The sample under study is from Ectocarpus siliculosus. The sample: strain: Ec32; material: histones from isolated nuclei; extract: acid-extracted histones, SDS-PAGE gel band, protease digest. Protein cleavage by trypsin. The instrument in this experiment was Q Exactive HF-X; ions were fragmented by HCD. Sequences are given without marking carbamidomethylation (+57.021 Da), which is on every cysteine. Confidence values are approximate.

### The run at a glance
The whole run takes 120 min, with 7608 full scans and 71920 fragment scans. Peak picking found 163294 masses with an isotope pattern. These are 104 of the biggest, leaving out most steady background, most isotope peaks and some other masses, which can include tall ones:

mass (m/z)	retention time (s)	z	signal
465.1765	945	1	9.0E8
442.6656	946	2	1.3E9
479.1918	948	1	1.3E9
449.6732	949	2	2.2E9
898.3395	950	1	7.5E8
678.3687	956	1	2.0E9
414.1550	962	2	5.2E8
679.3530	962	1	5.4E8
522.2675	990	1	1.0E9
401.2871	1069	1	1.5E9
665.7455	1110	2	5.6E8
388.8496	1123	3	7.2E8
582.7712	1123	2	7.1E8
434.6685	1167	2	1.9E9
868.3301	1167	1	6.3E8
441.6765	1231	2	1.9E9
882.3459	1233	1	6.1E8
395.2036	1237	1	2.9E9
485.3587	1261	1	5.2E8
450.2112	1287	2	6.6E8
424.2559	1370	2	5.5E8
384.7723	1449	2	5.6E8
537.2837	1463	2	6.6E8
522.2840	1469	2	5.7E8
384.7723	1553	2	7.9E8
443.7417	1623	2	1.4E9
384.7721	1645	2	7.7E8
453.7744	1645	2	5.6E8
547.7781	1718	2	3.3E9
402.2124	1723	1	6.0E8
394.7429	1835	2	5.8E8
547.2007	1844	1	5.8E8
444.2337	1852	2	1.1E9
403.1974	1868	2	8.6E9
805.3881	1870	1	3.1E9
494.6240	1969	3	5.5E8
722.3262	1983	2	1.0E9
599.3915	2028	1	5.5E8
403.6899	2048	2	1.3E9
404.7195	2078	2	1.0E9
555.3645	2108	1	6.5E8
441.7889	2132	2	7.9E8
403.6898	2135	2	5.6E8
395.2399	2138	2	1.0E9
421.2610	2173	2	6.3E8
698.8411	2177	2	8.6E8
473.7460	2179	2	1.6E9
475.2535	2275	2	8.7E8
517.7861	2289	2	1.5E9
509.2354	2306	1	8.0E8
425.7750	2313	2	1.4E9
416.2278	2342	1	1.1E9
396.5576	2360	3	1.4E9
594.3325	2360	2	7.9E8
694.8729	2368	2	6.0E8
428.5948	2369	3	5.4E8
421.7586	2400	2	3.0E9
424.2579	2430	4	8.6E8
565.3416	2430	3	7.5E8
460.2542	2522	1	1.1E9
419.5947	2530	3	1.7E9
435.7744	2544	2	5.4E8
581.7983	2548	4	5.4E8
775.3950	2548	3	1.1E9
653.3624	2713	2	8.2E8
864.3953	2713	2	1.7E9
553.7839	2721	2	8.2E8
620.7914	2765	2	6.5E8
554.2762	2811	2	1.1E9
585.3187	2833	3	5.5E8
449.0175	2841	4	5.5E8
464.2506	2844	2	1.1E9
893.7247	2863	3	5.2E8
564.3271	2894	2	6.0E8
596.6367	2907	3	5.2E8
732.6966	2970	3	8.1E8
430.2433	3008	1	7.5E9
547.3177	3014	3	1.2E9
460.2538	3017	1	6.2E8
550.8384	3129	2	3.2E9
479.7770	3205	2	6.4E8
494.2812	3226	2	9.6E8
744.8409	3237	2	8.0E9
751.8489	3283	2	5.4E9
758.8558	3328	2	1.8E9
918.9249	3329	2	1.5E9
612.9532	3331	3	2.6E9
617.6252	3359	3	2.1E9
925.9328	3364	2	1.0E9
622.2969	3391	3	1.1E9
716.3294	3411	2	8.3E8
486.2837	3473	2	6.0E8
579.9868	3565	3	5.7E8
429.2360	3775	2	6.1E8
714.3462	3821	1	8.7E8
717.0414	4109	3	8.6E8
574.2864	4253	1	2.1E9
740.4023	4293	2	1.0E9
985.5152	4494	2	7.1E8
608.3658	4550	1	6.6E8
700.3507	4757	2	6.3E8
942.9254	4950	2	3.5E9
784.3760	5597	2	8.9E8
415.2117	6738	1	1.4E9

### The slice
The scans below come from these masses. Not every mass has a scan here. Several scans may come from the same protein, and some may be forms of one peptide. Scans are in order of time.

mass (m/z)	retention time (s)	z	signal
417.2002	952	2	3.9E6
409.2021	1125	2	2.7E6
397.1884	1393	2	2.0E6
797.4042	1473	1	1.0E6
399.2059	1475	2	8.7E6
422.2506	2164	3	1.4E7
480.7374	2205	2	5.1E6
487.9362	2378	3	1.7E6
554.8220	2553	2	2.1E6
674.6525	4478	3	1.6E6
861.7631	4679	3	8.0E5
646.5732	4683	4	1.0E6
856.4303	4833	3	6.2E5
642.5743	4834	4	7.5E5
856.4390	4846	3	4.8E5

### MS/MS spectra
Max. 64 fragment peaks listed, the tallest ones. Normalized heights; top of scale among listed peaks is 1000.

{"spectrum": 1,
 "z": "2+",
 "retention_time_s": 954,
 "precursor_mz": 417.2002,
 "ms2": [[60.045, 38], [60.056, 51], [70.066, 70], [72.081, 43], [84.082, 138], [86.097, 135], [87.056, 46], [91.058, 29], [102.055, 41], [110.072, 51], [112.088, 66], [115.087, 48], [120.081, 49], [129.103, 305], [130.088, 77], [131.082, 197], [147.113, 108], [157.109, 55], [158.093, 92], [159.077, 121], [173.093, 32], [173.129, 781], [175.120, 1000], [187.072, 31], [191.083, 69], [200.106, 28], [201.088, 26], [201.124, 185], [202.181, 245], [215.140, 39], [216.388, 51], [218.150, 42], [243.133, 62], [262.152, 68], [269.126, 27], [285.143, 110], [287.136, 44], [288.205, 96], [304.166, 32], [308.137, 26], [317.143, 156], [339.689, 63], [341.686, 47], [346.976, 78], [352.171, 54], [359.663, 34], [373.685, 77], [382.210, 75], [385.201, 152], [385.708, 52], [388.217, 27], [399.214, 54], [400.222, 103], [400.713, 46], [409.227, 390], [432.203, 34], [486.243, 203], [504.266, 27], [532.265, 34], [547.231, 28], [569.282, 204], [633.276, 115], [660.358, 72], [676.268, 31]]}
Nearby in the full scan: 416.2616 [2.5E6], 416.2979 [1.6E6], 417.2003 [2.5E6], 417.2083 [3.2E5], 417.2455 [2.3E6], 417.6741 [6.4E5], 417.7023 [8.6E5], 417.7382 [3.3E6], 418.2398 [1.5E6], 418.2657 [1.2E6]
Ion assignments: 175.120 y1, 173.129 a2, 569.282 y5-CH4SO, 486.243 y4, 201.124 b2, 317.143 y5^2, 385.201 p-CH4SO^2, 86.097 Imm-L/I, 633.276 y5, 285.143 y5-CH4SO^2, 158.093 y1-NH3, 373.685 y6^2, 262.152 y2, 112.088 Imm-R-NH3, 157.109 y1-H2O, 399.214 y3, 110.072 Imm-H, 341.686 y6-CH4SO^2, 60.045 a1, 308.137 y5-H2O^2
Ranking: {"SLM(ox)SHSR": "99%"}

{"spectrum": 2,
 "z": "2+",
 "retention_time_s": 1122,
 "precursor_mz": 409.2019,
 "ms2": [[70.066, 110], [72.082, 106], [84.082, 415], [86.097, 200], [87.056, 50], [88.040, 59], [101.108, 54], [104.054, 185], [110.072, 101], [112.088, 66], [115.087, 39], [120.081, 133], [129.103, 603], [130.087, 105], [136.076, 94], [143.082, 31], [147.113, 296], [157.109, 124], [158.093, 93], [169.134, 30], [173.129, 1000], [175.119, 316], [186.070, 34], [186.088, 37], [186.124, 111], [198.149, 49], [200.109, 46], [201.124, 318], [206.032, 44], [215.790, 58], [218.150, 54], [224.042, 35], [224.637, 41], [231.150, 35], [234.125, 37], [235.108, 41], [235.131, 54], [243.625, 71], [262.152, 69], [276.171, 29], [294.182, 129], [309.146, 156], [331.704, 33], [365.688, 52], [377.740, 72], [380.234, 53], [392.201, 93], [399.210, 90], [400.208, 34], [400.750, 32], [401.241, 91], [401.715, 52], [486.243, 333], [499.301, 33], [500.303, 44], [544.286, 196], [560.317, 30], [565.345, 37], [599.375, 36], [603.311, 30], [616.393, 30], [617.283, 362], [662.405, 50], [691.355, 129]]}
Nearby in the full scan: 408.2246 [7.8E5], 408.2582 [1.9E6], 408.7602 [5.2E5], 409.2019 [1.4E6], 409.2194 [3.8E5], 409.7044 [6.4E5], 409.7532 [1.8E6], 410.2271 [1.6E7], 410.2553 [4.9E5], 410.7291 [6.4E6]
Compared with scan 1, this peptide measures about 16.00 Da lighter. Recurring here: that scan's b2, y1, y2, y3 and y4. Shifted by that mass, divided by the ion's charge: scan 1's y5 to 617.283, y5^2 to 309.146, y6^2 to 365.688.
Ion assignments: 173.129 a2, 617.283 y5, 486.243 y4, 201.124 b2, 175.119 y1, 86.097 Imm-L/I, 104.054 Imm-M, 309.146 y5^2, 157.109 y1-H2O, 110.072 Imm-H, 158.093 y1-NH3, 399.210 y3, 243.625 y4^2, 262.152 y2, 112.088 Imm-R-NH3, 365.688 y6^2
Ranking: {"SLMSHSR": "99%"}

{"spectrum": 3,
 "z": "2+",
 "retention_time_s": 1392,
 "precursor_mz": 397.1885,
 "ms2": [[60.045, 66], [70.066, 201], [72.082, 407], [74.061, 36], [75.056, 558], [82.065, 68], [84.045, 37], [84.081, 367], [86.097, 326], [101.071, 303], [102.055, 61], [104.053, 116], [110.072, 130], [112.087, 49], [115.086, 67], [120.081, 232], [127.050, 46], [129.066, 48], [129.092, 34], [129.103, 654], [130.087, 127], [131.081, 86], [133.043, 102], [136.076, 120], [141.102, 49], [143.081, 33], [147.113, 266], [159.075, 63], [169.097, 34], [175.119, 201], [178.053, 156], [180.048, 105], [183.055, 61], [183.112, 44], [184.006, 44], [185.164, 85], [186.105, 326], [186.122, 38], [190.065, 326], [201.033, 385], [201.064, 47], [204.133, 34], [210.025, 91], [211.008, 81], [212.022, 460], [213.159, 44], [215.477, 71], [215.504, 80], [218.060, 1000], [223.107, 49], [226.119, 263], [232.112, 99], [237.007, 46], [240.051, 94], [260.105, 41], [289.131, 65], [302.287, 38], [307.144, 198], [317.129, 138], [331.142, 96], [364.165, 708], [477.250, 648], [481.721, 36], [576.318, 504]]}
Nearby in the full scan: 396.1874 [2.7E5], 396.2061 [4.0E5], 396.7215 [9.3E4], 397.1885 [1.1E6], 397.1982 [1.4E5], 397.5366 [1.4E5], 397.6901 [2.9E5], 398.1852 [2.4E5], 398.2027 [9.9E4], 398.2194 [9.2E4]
Ion assignments: 218.060 b2, 364.165 y3, 129.103 y1-H2O, 477.250 y4, 576.318 y5, 72.082 Imm-V, 84.081 Imm-K-NH3, 86.097 Imm-L/I, 190.065 a2, 147.113 y1, 307.144 y2, 317.129 b3, 130.087 y1-NH3, 133.043 Imm-C(cam), 232.112 internal CV-CO, 331.142 internal IGC, 185.164 internal VI-CO, 289.131 a3, 213.159 internal VI, 260.105 internal CV
Ranking: {"GCVIGCK": "80%"}

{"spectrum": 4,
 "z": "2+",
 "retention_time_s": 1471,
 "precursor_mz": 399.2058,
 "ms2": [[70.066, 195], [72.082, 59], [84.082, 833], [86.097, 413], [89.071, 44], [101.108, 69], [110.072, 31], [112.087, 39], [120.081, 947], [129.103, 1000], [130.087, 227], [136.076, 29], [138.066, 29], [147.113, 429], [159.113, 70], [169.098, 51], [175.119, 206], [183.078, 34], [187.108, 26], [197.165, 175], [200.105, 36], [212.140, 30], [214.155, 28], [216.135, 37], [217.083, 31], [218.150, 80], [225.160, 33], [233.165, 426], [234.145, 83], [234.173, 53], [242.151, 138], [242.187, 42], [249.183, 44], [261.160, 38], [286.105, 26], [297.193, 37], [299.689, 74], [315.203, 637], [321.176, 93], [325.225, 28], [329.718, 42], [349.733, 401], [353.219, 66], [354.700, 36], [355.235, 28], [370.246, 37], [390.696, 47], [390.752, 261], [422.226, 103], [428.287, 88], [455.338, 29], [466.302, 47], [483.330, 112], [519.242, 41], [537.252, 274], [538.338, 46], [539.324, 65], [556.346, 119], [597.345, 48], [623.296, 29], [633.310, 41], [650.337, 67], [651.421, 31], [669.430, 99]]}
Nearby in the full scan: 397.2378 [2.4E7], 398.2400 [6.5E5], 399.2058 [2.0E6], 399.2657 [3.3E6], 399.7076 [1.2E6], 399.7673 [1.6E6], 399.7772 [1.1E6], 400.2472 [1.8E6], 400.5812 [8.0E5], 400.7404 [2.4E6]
Ion assignments: 129.103 y1-H2O, 120.081 Imm-F, 84.082 Imm-K-NH3, 147.113 y1, 233.165 a2, 86.097 Imm-L/I, 537.252 y5, 130.087 y1-NH3, 422.226 y4, 321.176 y3, 234.145 y2, 101.108 Imm-K, 650.337 y6, 390.696 p-NH3^2, 633.310 y6-NH3, 519.242 y5-H2O, 261.160 b2, 216.135 y2-H2O
Ranking: {"FIDTSSK": "99%"}

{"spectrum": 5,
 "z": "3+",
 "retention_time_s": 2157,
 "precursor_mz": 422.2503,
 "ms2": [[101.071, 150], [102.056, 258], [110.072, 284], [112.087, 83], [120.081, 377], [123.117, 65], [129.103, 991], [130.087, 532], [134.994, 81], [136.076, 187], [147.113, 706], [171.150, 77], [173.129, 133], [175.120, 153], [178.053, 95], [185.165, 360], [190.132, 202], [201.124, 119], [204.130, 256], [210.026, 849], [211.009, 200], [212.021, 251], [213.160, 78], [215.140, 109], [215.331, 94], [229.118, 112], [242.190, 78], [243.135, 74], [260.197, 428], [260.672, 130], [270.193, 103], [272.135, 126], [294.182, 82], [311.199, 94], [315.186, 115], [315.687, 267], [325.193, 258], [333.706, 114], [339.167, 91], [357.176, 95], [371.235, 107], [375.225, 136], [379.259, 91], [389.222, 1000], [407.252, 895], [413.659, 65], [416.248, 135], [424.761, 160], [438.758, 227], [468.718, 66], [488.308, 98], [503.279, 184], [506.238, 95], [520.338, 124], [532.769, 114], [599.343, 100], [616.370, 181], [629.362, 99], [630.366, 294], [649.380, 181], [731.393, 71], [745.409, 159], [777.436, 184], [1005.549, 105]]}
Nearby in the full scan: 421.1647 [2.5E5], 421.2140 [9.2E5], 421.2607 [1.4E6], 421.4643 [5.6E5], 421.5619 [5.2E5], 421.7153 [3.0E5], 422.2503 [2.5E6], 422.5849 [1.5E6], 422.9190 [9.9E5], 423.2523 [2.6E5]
Ion assignments: 389.222 b6^2, 129.103 y1-H2O, 407.252 b3, 147.113 y1, 130.087 y1-NH3, 260.197 y2, 110.072 Imm-H, 325.193 b5^2, 102.056 Imm-E, 204.130 b3^2, 438.758 b7^2, 503.279 b8^2, 777.436 b6, 649.380 b5, 616.370 y5, 745.409 y6, 101.071 Imm-Q, 416.248 p-H2O^3, 260.672 b4^2, 520.338 b4, 201.124 internal VE-CO, 229.118 internal VE, 215.140 internal LE-CO, 1005.549 b8, 270.193 b2, 599.343 y5-NH3, 488.308 y4, 357.176 internal EQV, 379.259 a3, 339.167 internal EQV-H2O, 112.087 Imm-R-NH3, 243.135 internal LE
Ranking: {"RIHLEQVELK": "99%"}

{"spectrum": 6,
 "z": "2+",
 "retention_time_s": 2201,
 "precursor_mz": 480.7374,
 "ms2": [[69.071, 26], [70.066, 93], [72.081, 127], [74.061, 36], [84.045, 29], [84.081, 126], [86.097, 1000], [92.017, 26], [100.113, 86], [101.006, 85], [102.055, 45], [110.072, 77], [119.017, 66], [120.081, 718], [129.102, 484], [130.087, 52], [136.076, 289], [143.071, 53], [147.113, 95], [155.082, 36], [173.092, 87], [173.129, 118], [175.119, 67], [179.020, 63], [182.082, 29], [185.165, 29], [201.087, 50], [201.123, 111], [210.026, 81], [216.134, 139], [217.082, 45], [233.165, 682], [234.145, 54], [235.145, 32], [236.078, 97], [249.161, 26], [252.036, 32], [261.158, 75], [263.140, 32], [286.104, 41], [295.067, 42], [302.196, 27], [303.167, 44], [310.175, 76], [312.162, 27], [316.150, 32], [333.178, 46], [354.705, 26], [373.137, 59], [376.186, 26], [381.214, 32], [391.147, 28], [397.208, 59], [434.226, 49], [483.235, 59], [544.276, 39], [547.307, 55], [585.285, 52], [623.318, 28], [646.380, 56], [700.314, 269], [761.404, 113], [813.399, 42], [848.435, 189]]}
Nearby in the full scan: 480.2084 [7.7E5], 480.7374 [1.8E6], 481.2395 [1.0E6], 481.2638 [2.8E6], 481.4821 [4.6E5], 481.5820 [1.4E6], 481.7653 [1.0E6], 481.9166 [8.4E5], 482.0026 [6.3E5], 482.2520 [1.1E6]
Against scan 4, the neutral mass is about 163.06 Da heavier. Shared peaks include scan 4's b2. Shifted by that mass: scan 4's y1 to 310.175 (y2 here), y2 to 397.208 (y3 here), y4 to 585.285 (y5 here), y5 to 700.314 (y6 here), y6 to 813.399 (y7 here).
Ion assignments: 86.097 Imm-L/I, 120.081 Imm-F, 233.165 a2, 136.076 Imm-Y, 700.314 y6, 216.134 internal SK, 84.081 Imm-K-NH3, 310.175 y2, 261.158 b2, 397.208 y3, 585.285 y5, 217.082 internal DT, 303.167 internal SSK, 813.399 y7, 74.061 Imm-T, 182.082 y1, 391.147 internal DTSS, 376.186 b3
Ranking: {"FIDTSSKY": "70%"}

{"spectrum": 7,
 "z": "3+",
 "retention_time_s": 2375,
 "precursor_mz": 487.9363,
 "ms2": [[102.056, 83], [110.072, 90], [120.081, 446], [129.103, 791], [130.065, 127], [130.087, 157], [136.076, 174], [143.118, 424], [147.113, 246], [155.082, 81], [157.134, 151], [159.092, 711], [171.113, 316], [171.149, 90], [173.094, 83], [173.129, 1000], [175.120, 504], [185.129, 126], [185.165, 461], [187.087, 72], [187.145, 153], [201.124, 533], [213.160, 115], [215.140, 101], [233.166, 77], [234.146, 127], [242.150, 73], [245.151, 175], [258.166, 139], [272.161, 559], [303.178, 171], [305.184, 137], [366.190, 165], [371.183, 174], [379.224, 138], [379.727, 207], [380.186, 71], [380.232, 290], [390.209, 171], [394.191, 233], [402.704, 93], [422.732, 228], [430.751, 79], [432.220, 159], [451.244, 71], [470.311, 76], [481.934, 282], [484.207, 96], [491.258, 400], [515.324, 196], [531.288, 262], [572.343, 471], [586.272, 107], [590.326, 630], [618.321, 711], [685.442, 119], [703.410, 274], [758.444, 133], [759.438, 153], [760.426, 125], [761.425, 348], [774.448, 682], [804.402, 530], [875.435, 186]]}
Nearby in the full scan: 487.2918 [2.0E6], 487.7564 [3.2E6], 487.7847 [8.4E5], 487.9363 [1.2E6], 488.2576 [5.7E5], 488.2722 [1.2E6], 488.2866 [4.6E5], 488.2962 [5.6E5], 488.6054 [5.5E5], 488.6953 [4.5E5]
Ion assignments: 129.103 y1-H2O, 201.124 y4-NH3^2, 572.343 y6, 120.081 Imm-F, 481.934 p-H2O^3, 147.113 y1, 515.324 y5, 130.087 y1-NH3, 258.166 y5^2, 305.184 y3, 234.146 y2, 484.207 b4-H2O, 102.056 a1, 380.186 b6-H2O^2
Ranking: {"EEKDKFLGPLASK": "90%"}
Likely interfering peptide: VAWSVEQR, 2+, precursor 487.76. Ions: 171.113 b2, 175.120 y1, 303.178 y2, 432.220 y3, 531.288 y4, 618.321 y5, 804.402 y6

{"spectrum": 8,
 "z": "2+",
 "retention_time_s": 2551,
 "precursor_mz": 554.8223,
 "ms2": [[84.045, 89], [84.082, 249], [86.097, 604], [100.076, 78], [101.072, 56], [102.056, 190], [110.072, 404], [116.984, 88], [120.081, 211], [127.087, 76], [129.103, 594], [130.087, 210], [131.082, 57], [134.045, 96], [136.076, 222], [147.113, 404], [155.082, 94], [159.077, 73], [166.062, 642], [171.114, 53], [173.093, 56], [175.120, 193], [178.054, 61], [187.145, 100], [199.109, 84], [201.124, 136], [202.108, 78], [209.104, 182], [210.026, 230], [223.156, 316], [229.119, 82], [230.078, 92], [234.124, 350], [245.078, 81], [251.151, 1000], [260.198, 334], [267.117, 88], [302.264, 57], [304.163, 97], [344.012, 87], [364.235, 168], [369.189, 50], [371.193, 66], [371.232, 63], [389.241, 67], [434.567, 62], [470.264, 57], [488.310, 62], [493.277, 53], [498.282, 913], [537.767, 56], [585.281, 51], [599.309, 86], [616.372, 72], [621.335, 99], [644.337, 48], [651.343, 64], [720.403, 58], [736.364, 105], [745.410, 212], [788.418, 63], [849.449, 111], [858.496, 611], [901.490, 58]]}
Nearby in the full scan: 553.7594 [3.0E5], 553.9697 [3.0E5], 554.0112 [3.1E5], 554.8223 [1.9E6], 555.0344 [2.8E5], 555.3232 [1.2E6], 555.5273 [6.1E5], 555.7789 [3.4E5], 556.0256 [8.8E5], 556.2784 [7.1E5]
Compared with scan 5, this peptide measures about 156.10 Da lighter. The peaks in common include that scan's y1, y2, y4, y5 and y6. Shifted by that mass: that scan's b3 to 251.151 (b2 here), b4 to 364.235 (b3 here), b5 to 493.277 (b4 here), b6 to 621.335 (b5 here), b8 to 849.449 (b7 here).
Ion assignments: 251.151 b2, 498.282 y8^2, 858.496 y7, 86.097 Imm-L/I, 129.103 y1-H2O, 110.072 Imm-H, 147.113 y1, 260.198 y2, 223.156 a2, 84.082 Imm-K-NH3, 745.410 y6, 130.087 y1-NH3, 102.056 Imm-E, 364.235 b3, 201.124 internal VE-CO, 849.449 b7, 621.335 b5, 84.045 Imm-E-H2O, 229.119 internal VE, 616.372 y5, 389.241 y3, 371.193 internal LEQ, 371.232 y3-H2O, 488.310 y4, 720.403 b6, 470.264 internal LEQV, 101.072 Imm-Q, 493.277 b4
Ranking: {"IHLEQVELK": "99%"}

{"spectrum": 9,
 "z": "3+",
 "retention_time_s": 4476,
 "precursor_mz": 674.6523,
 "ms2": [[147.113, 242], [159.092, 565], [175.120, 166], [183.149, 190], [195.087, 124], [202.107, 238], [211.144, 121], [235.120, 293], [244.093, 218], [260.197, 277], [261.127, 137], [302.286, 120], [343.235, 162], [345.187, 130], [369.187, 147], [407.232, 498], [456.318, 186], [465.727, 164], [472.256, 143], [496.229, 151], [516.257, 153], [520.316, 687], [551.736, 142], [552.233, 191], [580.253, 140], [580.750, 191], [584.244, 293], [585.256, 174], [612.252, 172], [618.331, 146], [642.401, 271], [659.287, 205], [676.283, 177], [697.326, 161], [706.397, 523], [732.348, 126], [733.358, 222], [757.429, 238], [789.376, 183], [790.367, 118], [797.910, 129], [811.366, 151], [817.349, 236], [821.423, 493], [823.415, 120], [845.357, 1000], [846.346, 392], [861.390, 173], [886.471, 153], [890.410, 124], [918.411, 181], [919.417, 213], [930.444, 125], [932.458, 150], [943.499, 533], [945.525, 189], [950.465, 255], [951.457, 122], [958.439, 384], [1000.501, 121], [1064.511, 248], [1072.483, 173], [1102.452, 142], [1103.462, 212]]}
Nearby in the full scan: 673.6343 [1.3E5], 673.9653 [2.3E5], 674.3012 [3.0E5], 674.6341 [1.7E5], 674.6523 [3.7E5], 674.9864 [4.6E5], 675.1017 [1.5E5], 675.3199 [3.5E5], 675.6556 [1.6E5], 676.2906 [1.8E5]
Ion assignments: 845.357 b8, 520.316 y4, 159.092 Imm-W, 706.397 y5, 407.232 y3, 821.423 y6, 958.439 b9, 584.244 internal PHYGE, 235.120 internal PH, 260.197 y2, 642.401 y5-CH4SO, 950.465 y7, 1064.511 y8, 147.113 y1, 757.429 y6-CH4SO, 244.093 internal NE, 659.287 b6, 456.318 y4-CH4SO, 1072.483 b10, 343.235 y3-CH4SO, 697.326 internal PHYGEI, 886.471 y7-CH4SO, 496.229 b5, 932.458 y7-H2O, 261.127 internal LM(ox), 345.187 y5-NH3^2, 930.444 a9
Ranking: {"GGFPHYGEINEDWLM(ox)LK": "99%"}

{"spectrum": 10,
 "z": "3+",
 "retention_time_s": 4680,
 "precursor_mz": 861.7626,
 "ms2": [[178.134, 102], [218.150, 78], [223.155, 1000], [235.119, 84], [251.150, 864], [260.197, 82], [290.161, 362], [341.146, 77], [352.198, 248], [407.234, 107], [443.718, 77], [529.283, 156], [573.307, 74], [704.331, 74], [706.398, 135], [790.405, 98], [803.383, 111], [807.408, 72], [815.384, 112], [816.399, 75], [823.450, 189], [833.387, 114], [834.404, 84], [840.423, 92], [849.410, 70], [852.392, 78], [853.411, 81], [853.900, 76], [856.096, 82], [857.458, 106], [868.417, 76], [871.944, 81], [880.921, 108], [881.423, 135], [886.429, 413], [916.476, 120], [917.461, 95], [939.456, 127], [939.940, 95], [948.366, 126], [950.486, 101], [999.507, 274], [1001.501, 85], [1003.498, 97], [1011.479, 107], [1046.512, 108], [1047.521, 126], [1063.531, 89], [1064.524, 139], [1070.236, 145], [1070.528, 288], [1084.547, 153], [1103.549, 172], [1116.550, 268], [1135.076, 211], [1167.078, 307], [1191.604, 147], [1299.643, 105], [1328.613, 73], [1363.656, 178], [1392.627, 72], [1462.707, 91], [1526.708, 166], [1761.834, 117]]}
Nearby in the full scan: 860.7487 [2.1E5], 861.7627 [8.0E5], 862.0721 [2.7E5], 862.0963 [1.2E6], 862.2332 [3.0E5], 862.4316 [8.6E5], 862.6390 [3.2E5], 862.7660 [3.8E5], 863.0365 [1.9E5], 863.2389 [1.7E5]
Compared with scan 9, the neutral mass is about 561.33 Da heavier. The peaks in common include that scan's y2, y3, y5 and y8.
Ion assignments: 223.155 a2, 251.150 b2, 1167.078 y20^2, 1116.550 y19^2, 352.198 b3, 1135.076 y20-CH4SO^2, 823.450 b8, 1363.656 y11, 1526.708 y12, 529.283 b10^2, 1084.547 y19-CH4SO^2, 1064.524 y8, 881.423 y14^2 iso1, 706.398 y5, 939.456 b17^2, 1047.521 y8-H2O iso1, 880.921 y14^2, 1046.512 y8-H2O, 407.234 y3, 1011.479 y17^2, 235.119 internal PH, 856.096 p-NH3^3, 260.197 y2
Ranking: {"HITPLGGFPHYGEINEDWLM(ox)LK": "90%"}

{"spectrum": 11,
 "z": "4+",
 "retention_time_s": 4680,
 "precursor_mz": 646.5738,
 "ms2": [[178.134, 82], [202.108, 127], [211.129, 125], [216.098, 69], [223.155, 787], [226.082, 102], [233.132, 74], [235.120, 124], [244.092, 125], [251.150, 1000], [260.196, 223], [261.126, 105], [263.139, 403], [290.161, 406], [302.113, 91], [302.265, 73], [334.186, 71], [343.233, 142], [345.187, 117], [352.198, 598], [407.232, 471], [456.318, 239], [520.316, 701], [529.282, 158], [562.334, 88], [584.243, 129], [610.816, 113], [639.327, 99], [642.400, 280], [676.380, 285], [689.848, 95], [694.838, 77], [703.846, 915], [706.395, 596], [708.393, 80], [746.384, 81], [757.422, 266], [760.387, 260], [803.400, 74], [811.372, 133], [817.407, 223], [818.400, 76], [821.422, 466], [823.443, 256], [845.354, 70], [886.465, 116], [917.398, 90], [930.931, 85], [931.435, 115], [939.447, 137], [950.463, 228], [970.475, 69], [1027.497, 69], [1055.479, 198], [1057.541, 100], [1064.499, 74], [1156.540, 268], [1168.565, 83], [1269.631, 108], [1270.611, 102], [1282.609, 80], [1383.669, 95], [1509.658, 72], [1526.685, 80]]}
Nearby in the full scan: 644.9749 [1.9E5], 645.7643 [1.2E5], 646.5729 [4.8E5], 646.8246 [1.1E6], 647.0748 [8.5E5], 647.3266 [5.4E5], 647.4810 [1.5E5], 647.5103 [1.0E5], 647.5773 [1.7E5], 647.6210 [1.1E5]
The same neutral mass as scan 10, in a different charge state and at about the same time. Recurring here: scan 10's b2, b3, b8, b10^2, b17^2, y2, y3 and y5.
Ion assignments: 251.150 b2, 703.846 b13^2, 223.155 a2, 520.316 y4, 352.198 b3, 706.395 y5, 407.232 y3, 821.422 y6, 676.380 b7, 642.400 y5-CH4SO, 757.422 y6-CH4SO, 760.387 b14^2, 823.443 b8, 456.318 y4-CH4SO, 950.463 y7, 260.196 y2, 817.407 b15^2, 529.282 b10^2, 343.233 y3-CH4SO, 939.447 b17^2, 584.243 internal PHYGE, 244.092 internal NE, 235.120 internal PH, 345.187 y5-NH3^2, 886.465 y7-CH4SO, 931.435 b17-NH3^2 iso1, 610.816 b11^2, 261.126 internal LM(ox), 226.082 internal NE-H2O, 639.327 b12^2, 302.113 internal DW, 562.334 b5, 930.931 b17-NH3^2, 694.838 b13-H2O^2, 233.132 internal LM(ox)-CO, 1064.499 y8, 334.186 b3-H2O, 216.098 internal NE-CO
Ranking: {"HITPLGGFPHYGEINEDWLM(ox)LK": "99%"}

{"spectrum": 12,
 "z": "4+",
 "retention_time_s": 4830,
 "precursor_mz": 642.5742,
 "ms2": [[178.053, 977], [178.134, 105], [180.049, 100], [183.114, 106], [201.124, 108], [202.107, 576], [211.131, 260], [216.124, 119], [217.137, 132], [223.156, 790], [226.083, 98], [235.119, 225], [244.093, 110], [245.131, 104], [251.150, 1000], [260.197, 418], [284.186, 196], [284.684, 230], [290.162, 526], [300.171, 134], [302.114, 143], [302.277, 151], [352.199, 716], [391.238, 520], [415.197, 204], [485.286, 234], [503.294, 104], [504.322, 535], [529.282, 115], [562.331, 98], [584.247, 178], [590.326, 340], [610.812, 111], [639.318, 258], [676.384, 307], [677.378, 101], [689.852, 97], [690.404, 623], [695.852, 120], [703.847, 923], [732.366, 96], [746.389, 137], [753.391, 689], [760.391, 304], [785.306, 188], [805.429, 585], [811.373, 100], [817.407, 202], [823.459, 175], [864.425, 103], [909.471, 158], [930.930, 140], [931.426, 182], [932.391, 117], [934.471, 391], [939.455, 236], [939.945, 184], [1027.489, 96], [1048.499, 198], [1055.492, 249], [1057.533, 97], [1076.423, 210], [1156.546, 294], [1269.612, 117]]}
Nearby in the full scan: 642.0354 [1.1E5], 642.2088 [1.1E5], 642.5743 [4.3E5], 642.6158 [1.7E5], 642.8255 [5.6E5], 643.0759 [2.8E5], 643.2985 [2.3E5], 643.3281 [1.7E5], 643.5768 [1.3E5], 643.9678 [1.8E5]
Against scan 10, the neutral mass is about 16.00 Da lighter. Recurring here: that scan's b2, b3, b8, b10^2, b17^2 and y2. Moved by the same mass: that scan's y3 to 391.238, y5 to 690.404.
Ion assignments: 251.150 b2, 703.847 b13^2, 223.156 a2, 352.199 b3, 690.404 y5, 805.429 y6, 504.322 y4, 391.238 y3, 260.197 y2, 934.471 y7, 676.384 b7, 760.391 b14^2, 639.318 b12^2, 939.455 b17^2, 235.119 internal PH, 415.197 internal DWL, 817.407 b15^2, 1048.499 y8, 931.426 b17-NH3^2 iso1, 584.247 internal PHYGE, 823.459 b8, 302.114 internal DW, 930.930 b17-NH3^2, 300.171 internal WL, 217.137 internal LM-CO, 216.124 b4-H2O^2, 529.282 b10^2, 610.812 b11^2, 244.093 internal NE, 245.131 internal LM, 562.331 b5, 226.083 internal NE-H2O
Ranking: {"HITPLGGFPHYGEINEDWLMLK": "99%"}

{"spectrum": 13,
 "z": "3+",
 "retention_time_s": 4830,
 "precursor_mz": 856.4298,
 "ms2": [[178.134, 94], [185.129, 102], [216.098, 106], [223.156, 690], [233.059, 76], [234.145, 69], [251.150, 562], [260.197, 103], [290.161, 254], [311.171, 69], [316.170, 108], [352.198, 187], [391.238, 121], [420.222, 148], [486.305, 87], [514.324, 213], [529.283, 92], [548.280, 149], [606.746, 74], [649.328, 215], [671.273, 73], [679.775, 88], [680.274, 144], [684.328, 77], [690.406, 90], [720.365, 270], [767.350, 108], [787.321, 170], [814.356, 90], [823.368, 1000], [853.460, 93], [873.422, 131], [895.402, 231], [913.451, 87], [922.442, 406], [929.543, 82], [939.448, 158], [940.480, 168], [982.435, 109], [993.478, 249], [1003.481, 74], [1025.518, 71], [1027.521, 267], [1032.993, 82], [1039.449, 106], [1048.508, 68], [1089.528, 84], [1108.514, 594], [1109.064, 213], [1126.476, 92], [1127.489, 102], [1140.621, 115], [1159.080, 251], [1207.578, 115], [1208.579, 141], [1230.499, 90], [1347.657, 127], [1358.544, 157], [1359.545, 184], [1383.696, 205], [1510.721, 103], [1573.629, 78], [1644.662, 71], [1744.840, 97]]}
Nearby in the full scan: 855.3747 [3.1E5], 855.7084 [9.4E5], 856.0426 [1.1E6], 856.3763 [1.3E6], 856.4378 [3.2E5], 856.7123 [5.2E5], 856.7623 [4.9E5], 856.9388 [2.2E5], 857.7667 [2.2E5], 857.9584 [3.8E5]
The same neutral mass as scan 12, in a different charge state and at about the same time. Shared peaks include that scan's b2, b3, b10^2, b17^2, y2, y3, y5 and y8.
Ion assignments: 223.156 a2, 251.150 b2, 1159.080 y20^2, 352.198 b3, 939.448 b17^2, 873.422 b16-NH3^2, 1347.657 y11, 391.238 y3, 260.197 y2, 1510.721 y12, 1744.840 y14, 529.283 b10^2, 690.406 y5, 1003.481 y17^2, 1048.508 y8
Ranking: {"HITPLGGFPHYGEINEDWLMLK": "90%"}

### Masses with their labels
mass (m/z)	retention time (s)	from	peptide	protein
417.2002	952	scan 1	SLM(ox)SHSR	Ribosomal protein L3 (D7FHR5)
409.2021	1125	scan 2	SLMSHSR	Ribosomal protein L3 (D7FHR5)
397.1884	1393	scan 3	GCVIGCK (uncertain)	Ribosomal protein L3 (D7FHR5), if the peptide is right
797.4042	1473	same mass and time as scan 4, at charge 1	FIDTSSK	Ribosomal protein L3 (D7FHR5)
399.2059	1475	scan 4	FIDTSSK	Ribosomal protein L3 (D7FHR5)
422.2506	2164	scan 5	RIHLEQVELK	Ribosomal protein L3 (D7FHR5)
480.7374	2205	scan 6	FIDTSSKY (uncertain)	Ribosomal protein L3 (D7FHR5), if the peptide is right
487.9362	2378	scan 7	EEKDKFLGPLASK	Ribosomal protein L3 (D7FHR5)
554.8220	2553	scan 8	IHLEQVELK	Ribosomal protein L3 (D7FHR5)
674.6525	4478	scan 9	GGFPHYGEINEDWLM(ox)LK	Ribosomal protein L3 (D7FHR5)
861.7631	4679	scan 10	HITPLGGFPHYGEINEDWLM(ox)LK	Ribosomal protein L3 (D7FHR5)
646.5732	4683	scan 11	HITPLGGFPHYGEINEDWLM(ox)LK	Ribosomal protein L3 (D7FHR5)
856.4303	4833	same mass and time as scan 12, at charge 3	HITPLGGFPHYGEINEDWLMLK	Ribosomal protein L3 (D7FHR5)
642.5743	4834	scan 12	HITPLGGFPHYGEINEDWLMLK	Ribosomal protein L3 (D7FHR5)
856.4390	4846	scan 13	HITPLGGFPHYGEINEDWLMLK	Ribosomal protein L3 (D7FHR5)

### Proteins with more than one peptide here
- Scans 1, 2, 4, 5, 7, 8, 9, 10, 11, 12 and 13: 7 peptides of Ribosomal protein L3 (Esi_0110_0046, D7FHR5). These scans cover residues 337-358, 374-397 and 407-419 of its 423 residues. Scans 3 and 6 may belong here too.